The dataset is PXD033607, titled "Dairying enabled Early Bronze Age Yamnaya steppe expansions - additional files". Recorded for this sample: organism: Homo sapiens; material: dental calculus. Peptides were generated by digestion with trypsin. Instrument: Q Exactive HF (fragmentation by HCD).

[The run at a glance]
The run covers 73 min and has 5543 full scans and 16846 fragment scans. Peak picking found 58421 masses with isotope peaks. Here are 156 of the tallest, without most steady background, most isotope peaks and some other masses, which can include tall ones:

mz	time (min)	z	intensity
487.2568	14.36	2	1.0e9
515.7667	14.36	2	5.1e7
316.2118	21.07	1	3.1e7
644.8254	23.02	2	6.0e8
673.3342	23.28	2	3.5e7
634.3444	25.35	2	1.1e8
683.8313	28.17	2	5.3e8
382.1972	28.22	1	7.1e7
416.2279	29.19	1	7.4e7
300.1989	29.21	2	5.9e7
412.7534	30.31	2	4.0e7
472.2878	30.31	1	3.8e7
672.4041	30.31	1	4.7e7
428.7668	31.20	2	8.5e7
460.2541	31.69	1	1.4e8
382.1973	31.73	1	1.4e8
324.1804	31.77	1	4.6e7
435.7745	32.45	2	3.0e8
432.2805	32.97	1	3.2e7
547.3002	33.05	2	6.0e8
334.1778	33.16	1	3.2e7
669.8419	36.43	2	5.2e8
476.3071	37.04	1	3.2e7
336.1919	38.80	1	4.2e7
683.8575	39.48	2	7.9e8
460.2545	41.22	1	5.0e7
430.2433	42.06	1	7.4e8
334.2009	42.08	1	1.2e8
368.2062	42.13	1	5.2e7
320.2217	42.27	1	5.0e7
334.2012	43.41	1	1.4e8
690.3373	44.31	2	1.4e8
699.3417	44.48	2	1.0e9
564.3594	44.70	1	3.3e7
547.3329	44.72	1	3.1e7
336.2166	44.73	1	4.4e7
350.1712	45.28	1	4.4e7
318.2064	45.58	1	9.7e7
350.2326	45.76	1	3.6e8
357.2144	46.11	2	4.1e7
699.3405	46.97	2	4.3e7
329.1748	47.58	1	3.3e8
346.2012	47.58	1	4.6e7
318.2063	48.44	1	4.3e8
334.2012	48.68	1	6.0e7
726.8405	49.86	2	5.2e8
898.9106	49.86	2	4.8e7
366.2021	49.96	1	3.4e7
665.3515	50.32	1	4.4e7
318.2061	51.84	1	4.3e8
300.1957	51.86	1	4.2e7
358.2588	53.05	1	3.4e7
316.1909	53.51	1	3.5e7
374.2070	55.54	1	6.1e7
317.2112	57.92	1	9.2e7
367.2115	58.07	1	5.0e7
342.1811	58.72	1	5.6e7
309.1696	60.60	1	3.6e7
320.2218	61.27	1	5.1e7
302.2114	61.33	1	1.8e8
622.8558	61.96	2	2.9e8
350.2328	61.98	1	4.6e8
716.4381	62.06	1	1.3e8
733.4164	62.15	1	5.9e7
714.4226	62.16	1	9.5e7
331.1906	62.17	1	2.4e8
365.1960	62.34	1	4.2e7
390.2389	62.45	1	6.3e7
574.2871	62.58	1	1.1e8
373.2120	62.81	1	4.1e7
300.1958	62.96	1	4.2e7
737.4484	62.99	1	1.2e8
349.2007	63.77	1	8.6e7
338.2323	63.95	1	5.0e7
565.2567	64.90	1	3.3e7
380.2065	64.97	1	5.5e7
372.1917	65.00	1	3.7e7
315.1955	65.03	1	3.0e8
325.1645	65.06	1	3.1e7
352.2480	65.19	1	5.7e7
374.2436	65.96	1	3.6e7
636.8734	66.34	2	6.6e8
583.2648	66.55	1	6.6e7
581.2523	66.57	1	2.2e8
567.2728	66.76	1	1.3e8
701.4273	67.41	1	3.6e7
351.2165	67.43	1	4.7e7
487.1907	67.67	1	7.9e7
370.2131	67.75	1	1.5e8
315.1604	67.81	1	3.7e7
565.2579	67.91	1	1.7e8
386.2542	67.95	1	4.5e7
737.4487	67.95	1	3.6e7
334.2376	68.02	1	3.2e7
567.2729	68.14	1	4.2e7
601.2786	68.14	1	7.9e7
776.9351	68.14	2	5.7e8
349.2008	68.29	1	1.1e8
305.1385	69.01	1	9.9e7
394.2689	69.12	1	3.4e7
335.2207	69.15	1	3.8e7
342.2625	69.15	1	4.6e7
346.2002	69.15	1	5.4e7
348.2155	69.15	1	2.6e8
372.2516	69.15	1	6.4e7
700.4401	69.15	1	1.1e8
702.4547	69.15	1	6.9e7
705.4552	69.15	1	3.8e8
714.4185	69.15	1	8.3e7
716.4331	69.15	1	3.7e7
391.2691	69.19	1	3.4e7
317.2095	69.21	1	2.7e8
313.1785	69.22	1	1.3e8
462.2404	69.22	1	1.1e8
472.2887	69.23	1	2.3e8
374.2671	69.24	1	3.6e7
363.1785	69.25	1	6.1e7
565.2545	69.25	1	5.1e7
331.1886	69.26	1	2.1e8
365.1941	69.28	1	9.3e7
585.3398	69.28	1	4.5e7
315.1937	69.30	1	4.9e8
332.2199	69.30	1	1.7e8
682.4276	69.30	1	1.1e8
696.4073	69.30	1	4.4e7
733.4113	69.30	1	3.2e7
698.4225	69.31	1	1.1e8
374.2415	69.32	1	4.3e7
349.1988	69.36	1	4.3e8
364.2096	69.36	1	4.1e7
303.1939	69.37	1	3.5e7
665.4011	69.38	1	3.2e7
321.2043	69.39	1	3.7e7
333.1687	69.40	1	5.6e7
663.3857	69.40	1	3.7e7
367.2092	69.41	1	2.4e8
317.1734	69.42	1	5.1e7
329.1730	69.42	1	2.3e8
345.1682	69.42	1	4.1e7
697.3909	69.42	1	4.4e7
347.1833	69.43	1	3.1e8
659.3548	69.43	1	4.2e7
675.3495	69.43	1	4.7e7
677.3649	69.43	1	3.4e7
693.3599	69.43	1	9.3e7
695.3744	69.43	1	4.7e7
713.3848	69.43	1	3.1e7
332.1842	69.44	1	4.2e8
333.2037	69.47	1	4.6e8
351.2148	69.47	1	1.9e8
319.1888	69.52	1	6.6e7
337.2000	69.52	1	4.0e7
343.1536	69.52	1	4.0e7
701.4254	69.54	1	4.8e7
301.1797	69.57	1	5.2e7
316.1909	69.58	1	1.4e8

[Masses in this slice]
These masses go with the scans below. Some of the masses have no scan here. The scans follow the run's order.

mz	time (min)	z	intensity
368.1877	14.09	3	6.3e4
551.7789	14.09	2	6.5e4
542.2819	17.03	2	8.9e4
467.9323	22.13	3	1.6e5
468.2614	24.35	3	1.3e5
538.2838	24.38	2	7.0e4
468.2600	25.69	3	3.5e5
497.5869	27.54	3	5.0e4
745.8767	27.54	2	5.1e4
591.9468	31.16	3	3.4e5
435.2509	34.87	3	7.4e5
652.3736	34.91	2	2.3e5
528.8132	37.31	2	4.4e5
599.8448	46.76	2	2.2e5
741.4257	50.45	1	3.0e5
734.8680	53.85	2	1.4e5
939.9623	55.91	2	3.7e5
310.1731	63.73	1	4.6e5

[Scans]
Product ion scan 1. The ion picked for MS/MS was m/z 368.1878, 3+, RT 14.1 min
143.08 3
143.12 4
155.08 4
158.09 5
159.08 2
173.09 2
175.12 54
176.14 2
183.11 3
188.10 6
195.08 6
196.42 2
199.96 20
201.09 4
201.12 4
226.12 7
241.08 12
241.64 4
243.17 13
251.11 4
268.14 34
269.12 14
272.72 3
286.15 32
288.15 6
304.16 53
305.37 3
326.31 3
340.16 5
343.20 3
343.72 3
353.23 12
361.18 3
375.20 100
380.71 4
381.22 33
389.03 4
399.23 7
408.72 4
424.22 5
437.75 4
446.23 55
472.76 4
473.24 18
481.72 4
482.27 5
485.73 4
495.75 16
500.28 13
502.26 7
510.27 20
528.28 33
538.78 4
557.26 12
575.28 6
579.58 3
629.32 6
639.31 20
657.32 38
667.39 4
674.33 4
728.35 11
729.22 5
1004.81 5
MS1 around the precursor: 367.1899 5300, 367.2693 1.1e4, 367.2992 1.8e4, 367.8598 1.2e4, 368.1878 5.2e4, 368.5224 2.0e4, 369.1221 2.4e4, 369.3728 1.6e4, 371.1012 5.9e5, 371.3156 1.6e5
Candidate peptides:
* Q[Deamidated]RLQ[Deamidated]EAAER - 99%
Fragment matches:
143.08 3 int. AA
143.12 4 ?
155.08 4 ?
158.09 5 y1-NH3+
159.08 2 ?
173.09 2 int. EA-CO
175.12 54 y1+
176.14 2 ?
183.11 3 ?
188.10 6 y3++
195.08 6 ?
196.42 2 ?
199.96 20 ?
201.09 4 int. EA
201.12 4 ?
226.12 7 ?
241.08 12 ?
241.64 4 ?
243.17 13 ?
251.11 4 ?
268.14 34 b2-H2O+
269.12 14 b2-NH3+
272.72 3 ?
286.15 32 b2+
288.15 6 ?
304.16 53 y2+
305.37 3 ?
326.31 3 ?
340.16 5 ?
343.20 3 ?
343.72 3 ?
353.23 12 ?
361.18 3 ?
375.20 100 y3+
380.71 4 ?
381.22 33 b3-H2O+
389.03 4 ?
399.23 7 b3+
408.72 4 ?
424.22 5 ?
437.75 4 ?
446.23 55 y4+
472.76 4 ?
473.24 18 ?
481.72 4 ?
482.27 5 ?
485.73 4 ?
495.75 16 ?
500.28 13 a4+
502.26 7 ?
510.27 20 b4-H2O+
528.28 33 b4+
538.78 4 ?
557.26 12 y5-H2O+
575.28 6 y5+
579.58 3 ?
629.32 6 a5+
639.31 20 b5-H2O+
657.32 38 b5+
667.39 4 ?
674.33 4 ?
728.35 11 b6+
729.22 5 ?
1004.81 5 ?

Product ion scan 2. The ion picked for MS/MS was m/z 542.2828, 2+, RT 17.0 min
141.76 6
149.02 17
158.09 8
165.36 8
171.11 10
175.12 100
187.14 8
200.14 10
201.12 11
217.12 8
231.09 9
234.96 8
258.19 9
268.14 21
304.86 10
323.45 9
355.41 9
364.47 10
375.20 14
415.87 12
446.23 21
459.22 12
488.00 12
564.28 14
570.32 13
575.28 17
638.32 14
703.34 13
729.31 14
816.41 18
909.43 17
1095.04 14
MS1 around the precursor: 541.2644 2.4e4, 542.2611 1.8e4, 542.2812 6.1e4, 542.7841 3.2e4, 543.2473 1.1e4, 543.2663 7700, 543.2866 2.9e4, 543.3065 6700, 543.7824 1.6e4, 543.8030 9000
Against scan 1, this peptide measures about 18.99 Da lighter. Shared peaks include that scan's y1+, y3+, y4+ and y5+. Shifted by that mass: scan 1's b5+ to 638.32.
Candidate peptides:
* [Gln->pyro-Glu]-QRLQEAAER - 99%
Fragment matches:
141.76 6 ?
149.02 17 ?
158.09 8 y1-NH3+
165.36 8 ?
171.11 10 ?
175.12 100 y1+
187.14 8 ?
200.14 10 ?
201.12 11 ?
217.12 8 ?
231.09 9 ?
234.96 8 ?
258.19 9 ?
268.14 21 b2+
304.86 10 ?
323.45 9 ?
355.41 9 ?
364.47 10 ?
375.20 14 y3+
415.87 12 ?
446.23 21 y4+
459.22 12 ?
488.00 12 ?
564.28 14 ?
570.32 13 ?
575.28 17 y5+
638.32 14 b5+
703.34 13 y6+
729.31 14 ?
816.41 18 y7+
909.43 17 b8+
1095.04 14 ?

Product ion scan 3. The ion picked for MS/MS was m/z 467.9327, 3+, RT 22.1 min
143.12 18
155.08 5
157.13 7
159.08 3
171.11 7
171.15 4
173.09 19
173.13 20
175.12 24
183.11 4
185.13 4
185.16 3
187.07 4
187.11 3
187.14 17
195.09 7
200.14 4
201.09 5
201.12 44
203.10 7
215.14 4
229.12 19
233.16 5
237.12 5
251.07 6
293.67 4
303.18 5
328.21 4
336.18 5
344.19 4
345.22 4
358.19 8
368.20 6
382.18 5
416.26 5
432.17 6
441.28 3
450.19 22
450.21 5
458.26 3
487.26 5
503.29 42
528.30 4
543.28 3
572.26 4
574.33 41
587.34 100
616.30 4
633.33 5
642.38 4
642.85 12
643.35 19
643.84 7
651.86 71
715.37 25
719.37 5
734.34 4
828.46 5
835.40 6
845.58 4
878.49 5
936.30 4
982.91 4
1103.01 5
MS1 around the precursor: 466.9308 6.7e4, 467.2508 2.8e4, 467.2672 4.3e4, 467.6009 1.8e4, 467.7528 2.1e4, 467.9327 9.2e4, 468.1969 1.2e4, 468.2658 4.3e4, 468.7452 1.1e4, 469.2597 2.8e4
Candidate peptides:
* VQ[Deamidated]TRTQIASLQR - 99%
Fragment matches:
143.12 18 ?
155.08 5 ?
157.13 7 int. IA-CO
159.08 3 int. AS
171.11 7 ?
171.15 4 ?
173.09 19 ?
173.13 20 ?
175.12 24 y1+
183.11 4 ?
185.13 4 int. IA
185.16 3 ?
187.07 4 ?
187.11 3 ?
187.14 17 ?
195.09 7 ?
200.14 4 ?
201.09 5 ?
201.12 44 a2+
203.10 7 ?
215.14 4 ?
229.12 19 b2+
233.16 5 ?
237.12 5 ?
251.07 6 ?
293.67 4 ?
303.18 5 y2+
328.21 4 ?
336.18 5 ?
344.19 4 ?
345.22 4 ?
358.19 8 b6++
368.20 6 ?
382.18 5 ?
416.26 5 y3+
432.17 6 ?
441.28 3 ?
450.19 22 ?
450.21 5 ?
458.26 3 ?
487.26 5 int. TRTQ
503.29 42 y4+
528.30 4 y9-NH3++
543.28 3 ?
572.26 4 ?
574.33 41 y5+
587.34 100 y10++
616.30 4 ?
633.33 5 ?
642.38 4 ?
642.85 12 y11-H2O++
643.35 19 y11-NH3++
643.84 7 ?
651.86 71 y11++
715.37 25 b6+
719.37 5 ?
734.34 4 ?
828.46 5 b7+
835.40 6 ?
845.58 4 ?
878.49 5 ?
936.30 4 ?
982.91 4 ?
1103.01 5 ?

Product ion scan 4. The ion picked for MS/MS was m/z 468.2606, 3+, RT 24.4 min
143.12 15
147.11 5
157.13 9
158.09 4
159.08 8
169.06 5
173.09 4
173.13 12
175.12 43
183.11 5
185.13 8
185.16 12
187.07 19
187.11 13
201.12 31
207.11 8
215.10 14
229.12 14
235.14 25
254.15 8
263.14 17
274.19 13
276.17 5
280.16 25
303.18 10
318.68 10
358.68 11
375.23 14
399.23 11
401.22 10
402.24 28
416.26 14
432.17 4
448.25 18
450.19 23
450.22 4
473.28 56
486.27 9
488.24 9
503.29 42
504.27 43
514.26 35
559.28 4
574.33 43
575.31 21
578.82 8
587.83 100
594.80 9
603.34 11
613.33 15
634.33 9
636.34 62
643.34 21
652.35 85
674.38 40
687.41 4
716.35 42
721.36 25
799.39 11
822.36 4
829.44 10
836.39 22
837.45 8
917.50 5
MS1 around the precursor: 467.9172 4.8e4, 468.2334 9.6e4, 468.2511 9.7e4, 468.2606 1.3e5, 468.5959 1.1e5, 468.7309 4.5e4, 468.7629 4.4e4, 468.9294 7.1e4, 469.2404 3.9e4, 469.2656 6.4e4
Compared with scan 3, this peptide measures about 0.98 Da heavier. Shared peaks include that scan's b2+, y1+, y2+, y3+, y4+ and y5+. Moved by the same mass, divided by the ion's charge: scan 3's b6+ to 716.35, b6++ to 358.68, b7+ to 829.44, y10++ to 587.83, y11++ to 652.35.
Candidate peptides:
* VQ[Deamidated]TRTQ[Deamidated]IASLQR - 99%
Fragment matches:
143.12 15 ?
147.11 5 ?
157.13 9 int. IA-CO
158.09 4 y1-NH3+
159.08 8 int. AS
169.06 5 ?
173.09 4 ?
173.13 12 ?
175.12 43 y1+
183.11 5 ?
185.13 8 int. IA
185.16 12 ?
187.07 19 ?
187.11 13 ?
201.12 31 a2+
207.11 8 ?
215.10 14 ?
229.12 14 b2+
235.14 25 ?
254.15 8 ?
263.14 17 ?
274.19 13 ?
276.17 5 ?
280.16 25 ?
303.18 10 y2+
318.68 10 ?
358.68 11 b6++
375.23 14 ?
399.23 11 y3-NH3+
401.22 10 ?
402.24 28 ?
416.26 14 y3+
432.17 4 ?
448.25 18 ?
450.19 23 ?
450.22 4 ?
473.28 56 ?
486.27 9 b4+
488.24 9 int. Q[Deamidated]TRT
503.29 42 y4+
504.27 43 ?
514.26 35 ?
559.28 4 ?
574.33 43 y5+
575.31 21 ?
578.82 8 y10-H2O++
587.83 100 y10++
594.80 9 ?
603.34 11 ?
613.33 15 ?
634.33 9 ?
636.34 62 ?
643.34 21 y11-H2O++
652.35 85 y11++
674.38 40 ?
687.41 4 y6+
716.35 42 b6+
721.36 25 ?
799.39 11 ?
822.36 4 ?
829.44 10 b7+
836.39 22 ?
837.45 8 ?
917.50 5 y8+

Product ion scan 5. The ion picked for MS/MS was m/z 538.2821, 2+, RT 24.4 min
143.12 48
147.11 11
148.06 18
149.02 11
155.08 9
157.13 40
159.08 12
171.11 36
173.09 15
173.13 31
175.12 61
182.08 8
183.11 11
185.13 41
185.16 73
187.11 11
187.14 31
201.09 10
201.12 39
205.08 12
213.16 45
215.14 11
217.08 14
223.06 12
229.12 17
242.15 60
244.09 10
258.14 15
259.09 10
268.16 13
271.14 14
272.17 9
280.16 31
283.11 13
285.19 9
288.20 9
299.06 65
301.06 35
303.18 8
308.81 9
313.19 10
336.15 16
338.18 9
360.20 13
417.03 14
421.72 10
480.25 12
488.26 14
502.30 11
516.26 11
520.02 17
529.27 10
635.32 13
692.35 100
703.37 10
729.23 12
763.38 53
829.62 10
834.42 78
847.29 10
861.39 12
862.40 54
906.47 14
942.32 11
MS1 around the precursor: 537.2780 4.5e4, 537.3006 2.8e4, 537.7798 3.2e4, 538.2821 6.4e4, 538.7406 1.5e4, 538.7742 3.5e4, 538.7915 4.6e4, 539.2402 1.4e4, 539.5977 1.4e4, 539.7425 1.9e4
Candidate peptides:
* GAIAAGFQGQR - 45%
* GALAAGFQGQR - 45%
I/L variants: identical fragment masses.
Fragment matches for the first candidate:
143.12 48 ?
147.11 11 ?
148.06 18 ?
149.02 11 ?
155.08 9 ?
157.13 40 ?
159.08 12 ?
171.11 36 ?
173.09 15 ?
173.13 31 ?
175.12 61 y1+
182.08 8 ?
183.11 11 ?
185.13 41 ?
185.16 73 ?
187.11 11 ?
187.14 31 ?
201.09 10 ?
201.12 39 ?
205.08 12 ?
213.16 45 ?
215.14 11 ?
217.08 14 ?
223.06 12 ?
229.12 17 ?
242.15 60 b3+
244.09 10 ?
258.14 15 ?
259.09 10 ?
268.16 13 ?
271.14 14 ?
272.17 9 ?
280.16 31 ?
283.11 13 ?
285.19 9 a4+
288.20 9 ?
299.06 65 ?
301.06 35 ?
303.18 8 y2+
308.81 9 ?
313.19 10 b4+
336.15 16 ?
338.18 9 ?
360.20 13 y3+
417.03 14 ?
421.72 10 ?
480.25 12 ?
488.26 14 y4+
502.30 11 ?
516.26 11 ?
520.02 17 ?
529.27 10 p-H2O++
635.32 13 y5+
692.35 100 y6+
703.37 10 ?
729.23 12 ?
763.38 53 y7+
829.62 10 ?
834.42 78 y8+
847.29 10 ?
861.39 12 ?
862.40 54 ?
906.47 14 ?
942.32 11 ?

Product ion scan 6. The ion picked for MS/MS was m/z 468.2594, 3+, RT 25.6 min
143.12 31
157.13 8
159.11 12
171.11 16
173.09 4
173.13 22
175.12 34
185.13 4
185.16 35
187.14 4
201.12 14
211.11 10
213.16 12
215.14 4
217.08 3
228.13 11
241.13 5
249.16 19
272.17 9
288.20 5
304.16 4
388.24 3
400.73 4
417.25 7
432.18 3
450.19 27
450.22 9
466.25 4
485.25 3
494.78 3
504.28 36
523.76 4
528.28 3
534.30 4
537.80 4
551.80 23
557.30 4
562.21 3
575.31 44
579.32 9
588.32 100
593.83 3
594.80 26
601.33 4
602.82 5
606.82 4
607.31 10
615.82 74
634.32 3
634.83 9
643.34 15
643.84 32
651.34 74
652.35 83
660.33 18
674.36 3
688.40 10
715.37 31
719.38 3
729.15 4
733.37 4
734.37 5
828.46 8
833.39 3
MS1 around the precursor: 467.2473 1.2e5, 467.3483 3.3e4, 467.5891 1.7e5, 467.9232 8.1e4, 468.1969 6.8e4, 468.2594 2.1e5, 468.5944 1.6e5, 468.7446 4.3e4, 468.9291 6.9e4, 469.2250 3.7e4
Relative to scan 3, this peptide measures about 0.98 Da heavier. Shared peaks include that scan's b6+, b7+ and y1+. Moved by the same mass, divided by the ion's charge: scan 3's y2+ to 304.16, y3+ to 417.25, y4+ to 504.28, y5+ to 575.31, y11++ to 652.35.
Candidate peptides:
* VQTRTQ[Deamidated]IASLQ[Deamidated]R - 98%
Fragment matches:
143.12 31 ?
157.13 8 int. IA-CO
159.11 12 ?
171.11 16 ?
173.09 4 ?
173.13 22 int. SL-CO
175.12 34 y1+
185.13 4 int. IA
185.16 35 ?
187.14 4 ?
201.12 14 int. SL
211.11 10 b2-NH3+
213.16 12 ?
215.14 4 ?
217.08 3 ?
228.13 11 b2+
241.13 5 ?
249.16 19 ?
272.17 9 ?
288.20 5 ?
304.16 4 y2+
388.24 3 ?
400.73 4 ?
417.25 7 y3+
432.18 3 ?
450.19 27 ?
450.22 9 ?
466.25 4 ?
485.25 3 b9-NH3++
494.78 3 ?
504.28 36 y4+
523.76 4 ?
528.28 3 ?
534.30 4 ?
537.80 4 y9++
551.80 23 ?
557.30 4 y5-H2O+
562.21 3 ?
575.31 44 y5+
579.32 9 y10-H2O++
588.32 100 y10++
593.83 3 ?
594.80 26 ?
601.33 4 ?
602.82 5 ?
606.82 4 ?
607.31 10 ?
615.82 74 ?
634.32 3 ?
634.83 9 ?
643.34 15 y11-H2O++
643.84 32 y11-NH3++
651.34 74 ?
652.35 83 y11++
660.33 18 ?
674.36 3 ?
688.40 10 y6+
715.37 31 b6+
719.38 3 ?
729.15 4 ?
733.37 4 ?
734.37 5 ?
828.46 8 b7+
833.39 3 ?

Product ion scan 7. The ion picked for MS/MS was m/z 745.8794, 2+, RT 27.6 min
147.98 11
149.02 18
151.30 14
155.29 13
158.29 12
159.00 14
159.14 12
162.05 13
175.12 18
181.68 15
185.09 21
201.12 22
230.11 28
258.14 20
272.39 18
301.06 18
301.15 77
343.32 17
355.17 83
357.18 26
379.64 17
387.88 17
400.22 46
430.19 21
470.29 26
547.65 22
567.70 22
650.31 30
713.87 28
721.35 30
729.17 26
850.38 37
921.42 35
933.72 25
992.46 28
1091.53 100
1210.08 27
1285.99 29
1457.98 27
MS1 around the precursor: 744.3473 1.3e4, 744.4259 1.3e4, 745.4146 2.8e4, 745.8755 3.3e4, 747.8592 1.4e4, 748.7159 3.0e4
Candidate peptides:
* SAAAVVAAEAGTESTR - 99%
Fragment matches:
147.98 11 ?
149.02 18 ?
151.30 14 ?
155.29 13 ?
158.29 12 ?
159.00 14 ?
159.14 12 ?
162.05 13 ?
175.12 18 y1+
181.68 15 ?
185.09 21 ?
201.12 22 ?
230.11 28 b3+
258.14 20 ?
272.39 18 ?
301.06 18 ?
301.15 77 b4+
343.32 17 ?
355.17 83 ?
357.18 26 ?
379.64 17 ?
387.88 17 ?
400.22 46 b5+
430.19 21 ?
470.29 26 ?
547.65 22 ?
567.70 22 ?
650.31 30 y6+
713.87 28 ?
721.35 30 y7+
729.17 26 ?
850.38 37 y8+
921.42 35 y9+
933.72 25 ?
992.46 28 y10+
1091.53 100 y11+
1210.08 27 ?
1285.99 29 ?
1457.98 27 ?

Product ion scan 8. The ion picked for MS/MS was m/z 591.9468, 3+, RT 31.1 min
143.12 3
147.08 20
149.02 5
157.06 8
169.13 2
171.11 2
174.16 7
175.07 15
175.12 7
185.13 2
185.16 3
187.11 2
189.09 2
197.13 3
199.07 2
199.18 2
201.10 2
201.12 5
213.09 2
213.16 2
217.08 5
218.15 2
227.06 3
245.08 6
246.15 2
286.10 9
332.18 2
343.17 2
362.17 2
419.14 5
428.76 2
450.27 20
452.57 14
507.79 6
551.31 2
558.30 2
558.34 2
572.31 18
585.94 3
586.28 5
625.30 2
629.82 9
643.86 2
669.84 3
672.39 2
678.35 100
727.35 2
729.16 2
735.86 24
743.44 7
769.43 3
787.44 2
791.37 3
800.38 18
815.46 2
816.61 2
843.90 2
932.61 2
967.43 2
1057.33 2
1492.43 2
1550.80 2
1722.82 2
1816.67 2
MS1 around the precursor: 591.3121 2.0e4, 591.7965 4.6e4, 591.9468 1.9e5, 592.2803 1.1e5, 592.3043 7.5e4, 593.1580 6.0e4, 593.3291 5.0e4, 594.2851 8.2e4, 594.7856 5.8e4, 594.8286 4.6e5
Candidate peptides:
* SSEDPN[Deamidated]EDIVERNIR - 99%
Fragment matches:
143.12 3 ?
147.08 20 a2+
149.02 5 ?
157.06 8 b2-H2O+
169.13 2 ?
171.11 2 ?
174.16 7 ?
175.07 15 b2+
175.12 7 y1+
185.13 2 ?
185.16 3 int. IV-CO
187.11 2 ?
189.09 2 int. SE-CO
197.13 3 ?
199.07 2 int. SE-H2O
199.18 2 ?
201.10 2 ?
201.12 5 ?
213.09 2 int. DP
213.16 2 int. IV
217.08 5 int. SE
218.15 2 ?
227.06 3 int. ED-H2O
245.08 6 int. ED
246.15 2 ?
286.10 9 b3-H2O+
332.18 2 ?
343.17 2 ?
362.17 2 ?
419.14 5 b4+
428.76 2 ?
450.27 20 y7++
452.57 14 ?
507.79 6 y8++
551.31 2 ?
558.30 2 ?
558.34 2 y4+
572.31 18 y9++
585.94 3 p-H2O+++
586.28 5 p-H2O+++ 13C
625.30 2 ?
629.82 9 y10++
643.86 2 ?
669.84 3 y11-NH3++
672.39 2 ?
678.35 100 y11++
727.35 2 y12-NH3++
729.16 2 ?
735.86 24 y12++
743.44 7 ?
769.43 3 y6-NH3+
787.44 2 ?
791.37 3 y13-H2O++
800.38 18 y13++
815.46 2 ?
816.61 2 ?
843.90 2 y14++
932.61 2 ?
967.43 2 ?
1057.33 2 ?
1492.43 2 ?
1550.80 2 ?
1722.82 2 ?
1816.67 2 ?

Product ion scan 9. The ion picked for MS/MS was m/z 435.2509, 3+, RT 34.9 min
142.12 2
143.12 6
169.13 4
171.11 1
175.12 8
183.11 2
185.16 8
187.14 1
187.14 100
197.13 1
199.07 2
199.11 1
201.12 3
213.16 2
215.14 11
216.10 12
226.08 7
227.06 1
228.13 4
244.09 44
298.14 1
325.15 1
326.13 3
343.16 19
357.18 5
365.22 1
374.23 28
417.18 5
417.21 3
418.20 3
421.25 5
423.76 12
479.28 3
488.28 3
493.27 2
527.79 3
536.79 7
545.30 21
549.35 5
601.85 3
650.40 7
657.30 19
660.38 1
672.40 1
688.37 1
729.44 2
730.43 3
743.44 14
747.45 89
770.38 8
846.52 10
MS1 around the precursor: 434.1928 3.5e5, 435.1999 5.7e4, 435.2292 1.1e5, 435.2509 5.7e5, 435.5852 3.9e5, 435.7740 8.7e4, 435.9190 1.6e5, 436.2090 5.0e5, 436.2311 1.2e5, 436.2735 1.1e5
Candidate peptides:
* TLNEVPTKFVR - 99%
Fragment matches:
142.12 2 ?
143.12 6 ?
169.13 4 ?
171.11 1 int. PT-CO
175.12 8 y1+
183.11 2 ?
185.16 8 ?
187.14 1 ?
187.14 100 a2+
197.13 1 b2-H2O+
199.07 2 ?
199.11 1 int. PT
201.12 3 ?
213.16 2 ?
215.14 11 b2+
216.10 12 int. NE-CO
226.08 7 int. NE-H2O
227.06 1 ?
228.13 4 int. LN
244.09 44 int. NE
298.14 1 ?
325.15 1 int. NEV-H2O
326.13 3 ?
343.16 19 int. NEV
357.18 5 int. LNE
365.22 1 y6-H2O++
374.23 28 y6++
417.18 5 ?
417.21 3 ?
418.20 3 ?
421.25 5 y3+
423.76 12 y7++
479.28 3 y8-H2O++
488.28 3 y8++
493.27 2 ?
527.79 3 ?
536.79 7 y9-NH3++
545.30 21 y9++
549.35 5 y4+
601.85 3 y10++
650.40 7 y5+
657.30 19 ?
660.38 1 ?
672.40 1 ?
688.37 1 ?
729.44 2 y6-H2O+
730.43 3 y6-NH3+
743.44 14 ?
747.45 89 y6+
770.38 8 ?
846.52 10 y7+

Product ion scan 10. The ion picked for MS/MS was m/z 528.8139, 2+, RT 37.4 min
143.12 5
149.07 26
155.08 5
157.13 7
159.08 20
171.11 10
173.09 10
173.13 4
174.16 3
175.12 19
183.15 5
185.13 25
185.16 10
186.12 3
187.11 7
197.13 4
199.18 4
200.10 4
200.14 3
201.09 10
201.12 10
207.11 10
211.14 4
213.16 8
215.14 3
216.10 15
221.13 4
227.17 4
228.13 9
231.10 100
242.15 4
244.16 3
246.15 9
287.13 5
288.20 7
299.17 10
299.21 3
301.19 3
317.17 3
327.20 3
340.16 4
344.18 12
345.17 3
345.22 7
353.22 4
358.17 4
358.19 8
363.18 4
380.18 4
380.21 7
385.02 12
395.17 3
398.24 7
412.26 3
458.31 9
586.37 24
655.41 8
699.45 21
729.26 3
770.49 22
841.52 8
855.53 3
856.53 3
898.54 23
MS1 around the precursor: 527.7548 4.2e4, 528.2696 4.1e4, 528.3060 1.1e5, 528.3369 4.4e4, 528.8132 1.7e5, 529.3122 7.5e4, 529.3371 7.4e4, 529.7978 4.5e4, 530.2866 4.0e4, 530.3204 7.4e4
Candidate peptides:
* SAGAAIQLVAR - 99%
Fragment matches:
143.12 5 ?
149.07 26 ?
155.08 5 ?
157.13 7 ?
159.08 20 b2+
171.11 10 ?
173.09 10 ?
173.13 4 ?
174.16 3 ?
175.12 19 y1+
183.15 5 ?
185.13 25 ?
185.16 10 ?
186.12 3 ?
187.11 7 ?
197.13 4 ?
199.18 4 ?
200.10 4 int. AGA
200.14 3 ?
201.09 10 ?
201.12 10 ?
207.11 10 ?
211.14 4 ?
213.16 8 ?
215.14 3 ?
216.10 15 b3+
221.13 4 ?
227.17 4 ?
228.13 9 ?
231.10 100 ?
242.15 4 ?
244.16 3 ?
246.15 9 y2+
287.13 5 b4+
288.20 7 ?
299.17 10 ?
299.21 3 ?
301.19 3 ?
317.17 3 ?
327.20 3 ?
340.16 4 b5-H2O+
344.18 12 ?
345.17 3 ?
345.22 7 y3+
353.22 4 ?
358.17 4 b5+
358.19 8 ?
363.18 4 ?
380.18 4 ?
380.21 7 ?
385.02 12 ?
395.17 3 ?
398.24 7 ?
412.26 3 int. QLVA
458.31 9 y4+
586.37 24 y5+
655.41 8 ?
699.45 21 y6+
729.26 3 ?
770.49 22 y7+
841.52 8 y8+
855.53 3 ?
856.53 3 ?
898.54 23 y9+

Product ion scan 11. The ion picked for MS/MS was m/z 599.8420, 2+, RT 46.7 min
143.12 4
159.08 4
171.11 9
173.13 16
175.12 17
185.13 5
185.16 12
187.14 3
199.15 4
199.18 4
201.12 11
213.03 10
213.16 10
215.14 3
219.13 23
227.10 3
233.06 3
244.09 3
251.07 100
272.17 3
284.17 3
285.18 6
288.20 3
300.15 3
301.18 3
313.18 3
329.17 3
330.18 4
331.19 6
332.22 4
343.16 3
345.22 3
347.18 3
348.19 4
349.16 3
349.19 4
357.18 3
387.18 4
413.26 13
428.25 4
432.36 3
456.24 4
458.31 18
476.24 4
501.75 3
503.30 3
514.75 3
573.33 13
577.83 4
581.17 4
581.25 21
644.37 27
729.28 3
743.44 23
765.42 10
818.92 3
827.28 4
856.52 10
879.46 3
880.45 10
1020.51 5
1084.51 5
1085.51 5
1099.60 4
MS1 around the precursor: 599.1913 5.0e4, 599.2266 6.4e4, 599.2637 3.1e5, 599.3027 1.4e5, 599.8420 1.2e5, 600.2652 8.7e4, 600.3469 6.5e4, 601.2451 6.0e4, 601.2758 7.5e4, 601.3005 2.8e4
Candidate peptides:
* VGDALVADLAVR - 99%
Fragment matches:
143.12 4 ?
159.08 4 ?
171.11 9 ?
173.13 16 ?
175.12 17 y1+
185.13 5 ?
185.16 12 ?
187.14 3 ?
199.15 4 ?
199.18 4 ?
201.12 11 ?
213.03 10 ?
213.16 10 ?
215.14 3 ?
219.13 23 ?
227.10 3 ?
233.06 3 ?
244.09 3 int. GDA
251.07 100 ?
272.17 3 ?
284.17 3 ?
285.18 6 ?
288.20 3 ?
300.15 3 int. DAL
301.18 3 ?
313.18 3 ?
329.17 3 ?
330.18 4 ?
331.19 6 ?
332.22 4 ?
343.16 3 b4+
345.22 3 y3+
347.18 3 ?
348.19 4 ?
349.16 3 ?
349.19 4 ?
357.18 3 int. GDAL
387.18 4 ?
413.26 13 ?
428.25 4 a5+
432.36 3 ?
456.24 4 b5+
458.31 18 y4+
476.24 4 ?
501.75 3 ?
503.30 3 ?
514.75 3 ?
573.33 13 y5+
577.83 4 ?
581.17 4 ?
581.25 21 ?
644.37 27 y6+
729.28 3 ?
743.44 23 y7+
765.42 10 ?
818.92 3 ?
827.28 4 ?
856.52 10 y8+
879.46 3 ?
880.45 10 ?
1020.51 5 ?
1084.51 5 ?
1085.51 5 ?
1099.60 4 y11+

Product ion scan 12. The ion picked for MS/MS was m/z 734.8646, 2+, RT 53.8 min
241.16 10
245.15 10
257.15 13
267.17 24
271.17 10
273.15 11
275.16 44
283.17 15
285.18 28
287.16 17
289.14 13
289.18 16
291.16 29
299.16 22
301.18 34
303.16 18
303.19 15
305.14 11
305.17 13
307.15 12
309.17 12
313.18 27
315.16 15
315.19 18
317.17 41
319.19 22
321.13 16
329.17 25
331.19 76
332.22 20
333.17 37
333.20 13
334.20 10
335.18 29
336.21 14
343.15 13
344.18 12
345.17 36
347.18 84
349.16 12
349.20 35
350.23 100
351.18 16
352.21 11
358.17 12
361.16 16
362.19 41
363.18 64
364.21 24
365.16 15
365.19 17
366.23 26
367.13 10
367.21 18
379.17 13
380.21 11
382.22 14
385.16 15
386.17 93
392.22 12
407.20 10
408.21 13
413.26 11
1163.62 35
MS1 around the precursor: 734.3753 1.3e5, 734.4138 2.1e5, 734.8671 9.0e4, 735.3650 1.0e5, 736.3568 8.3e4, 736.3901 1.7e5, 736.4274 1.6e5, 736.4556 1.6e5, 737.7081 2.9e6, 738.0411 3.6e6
Candidate peptides:
* SSMPFGIAPTGFTR - 60%
Fragment matches:
241.16 10 ?
245.15 10 ?
257.15 13 ?
267.17 24 ?
271.17 10 ?
273.15 11 ?
275.16 44 ?
283.17 15 ?
285.18 28 ?
287.16 17 ?
289.14 13 ?
289.18 16 ?
291.16 29 ?
299.16 22 ?
301.18 34 ?
303.16 18 ?
303.19 15 ?
305.14 11 ?
305.17 13 ?
307.15 12 ?
309.17 12 ?
313.18 27 ?
315.16 15 ?
315.19 18 ?
317.17 41 ?
319.19 22 ?
321.13 16 ?
329.17 25 ?
331.19 76 ?
332.22 20 ?
333.17 37 ?
333.20 13 ?
334.20 10 ?
335.18 29 ?
336.21 14 ?
343.15 13 ?
344.18 12 ?
345.17 36 ?
347.18 84 ?
349.16 12 ?
349.20 35 ?
350.23 100 ?
351.18 16 ?
352.21 11 ?
358.17 12 ?
361.16 16 ?
362.19 41 ?
363.18 64 ?
364.21 24 ?
365.16 15 ?
365.19 17 ?
366.23 26 ?
367.13 10 ?
367.21 18 ?
379.17 13 ?
380.21 11 ?
382.22 14 ?
385.16 15 b4-H2O+
386.17 93 ?
392.22 12 ?
407.20 10 ?
408.21 13 ?
413.26 11 ?
1163.62 35 y11+

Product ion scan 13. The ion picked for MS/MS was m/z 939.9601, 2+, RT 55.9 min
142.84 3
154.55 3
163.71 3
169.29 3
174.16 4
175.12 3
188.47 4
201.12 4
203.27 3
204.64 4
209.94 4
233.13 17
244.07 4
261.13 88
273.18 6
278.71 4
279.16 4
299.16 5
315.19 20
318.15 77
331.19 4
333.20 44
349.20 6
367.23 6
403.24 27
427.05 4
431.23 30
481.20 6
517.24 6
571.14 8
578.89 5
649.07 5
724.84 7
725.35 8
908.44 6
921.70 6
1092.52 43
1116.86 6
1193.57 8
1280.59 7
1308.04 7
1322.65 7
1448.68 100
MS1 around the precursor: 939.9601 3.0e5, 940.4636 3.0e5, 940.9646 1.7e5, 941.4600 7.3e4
Candidate peptides:
* M[Oxidation]LGLPASTPEEGVEAYAK - 90%
Fragment matches:
142.84 3 ?
154.55 3 ?
163.71 3 ?
169.29 3 ?
174.16 4 ?
175.12 3 ?
188.47 4 ?
201.12 4 y2-NH3+
203.27 3 ?
204.64 4 ?
209.94 4 ?
233.13 17 a2+
244.07 4 ?
261.13 88 b2+
273.18 6 ?
278.71 4 ?
279.16 4 ?
299.16 5 ?
315.19 20 ?
318.15 77 b3+
331.19 4 ?
333.20 44 ?
349.20 6 ?
367.23 6 b4-CH4SO+
403.24 27 a4+
427.05 4 ?
431.23 30 b4+
481.20 6 ?
517.24 6 ?
571.14 8 ?
578.89 5 ?
649.07 5 ?
724.84 7 y14++
725.35 8 ?
908.44 6 ?
921.70 6 ?
1092.52 43 y10+
1116.86 6 ?
1193.57 8 y11+
1280.59 7 y12+
1308.04 7 ?
1322.65 7 ?
1448.68 100 y14+

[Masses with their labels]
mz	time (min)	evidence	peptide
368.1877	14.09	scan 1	Q[Deamidated]RLQ[Deamidated]EAAER
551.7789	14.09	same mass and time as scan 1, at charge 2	Q[Deamidated]RLQ[Deamidated]EAAER
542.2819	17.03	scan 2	[Gln->pyro-Glu]-QRLQEAAER
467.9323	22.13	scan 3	VQ[Deamidated]TRTQIASLQR
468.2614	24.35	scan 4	VQ[Deamidated]TRTQ[Deamidated]IASLQR
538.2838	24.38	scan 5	GAIAAGFQGQR (I or L uncertain)
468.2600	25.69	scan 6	VQTRTQ[Deamidated]IASLQ[Deamidated]R
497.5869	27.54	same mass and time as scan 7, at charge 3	SAAAVVAAEAGTESTR
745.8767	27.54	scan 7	SAAAVVAAEAGTESTR
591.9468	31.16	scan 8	SSEDPN[Deamidated]EDIVERNIR
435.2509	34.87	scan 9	TLNEVPTKFVR
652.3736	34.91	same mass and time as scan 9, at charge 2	TLNEVPTKFVR
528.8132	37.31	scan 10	SAGAAIQLVAR
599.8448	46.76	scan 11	VGDALVADLAVR
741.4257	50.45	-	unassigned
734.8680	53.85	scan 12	SSMPFGIAPTGFTR (uncertain)
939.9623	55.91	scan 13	M[Oxidation]LGLPASTPEEGVEAYAK
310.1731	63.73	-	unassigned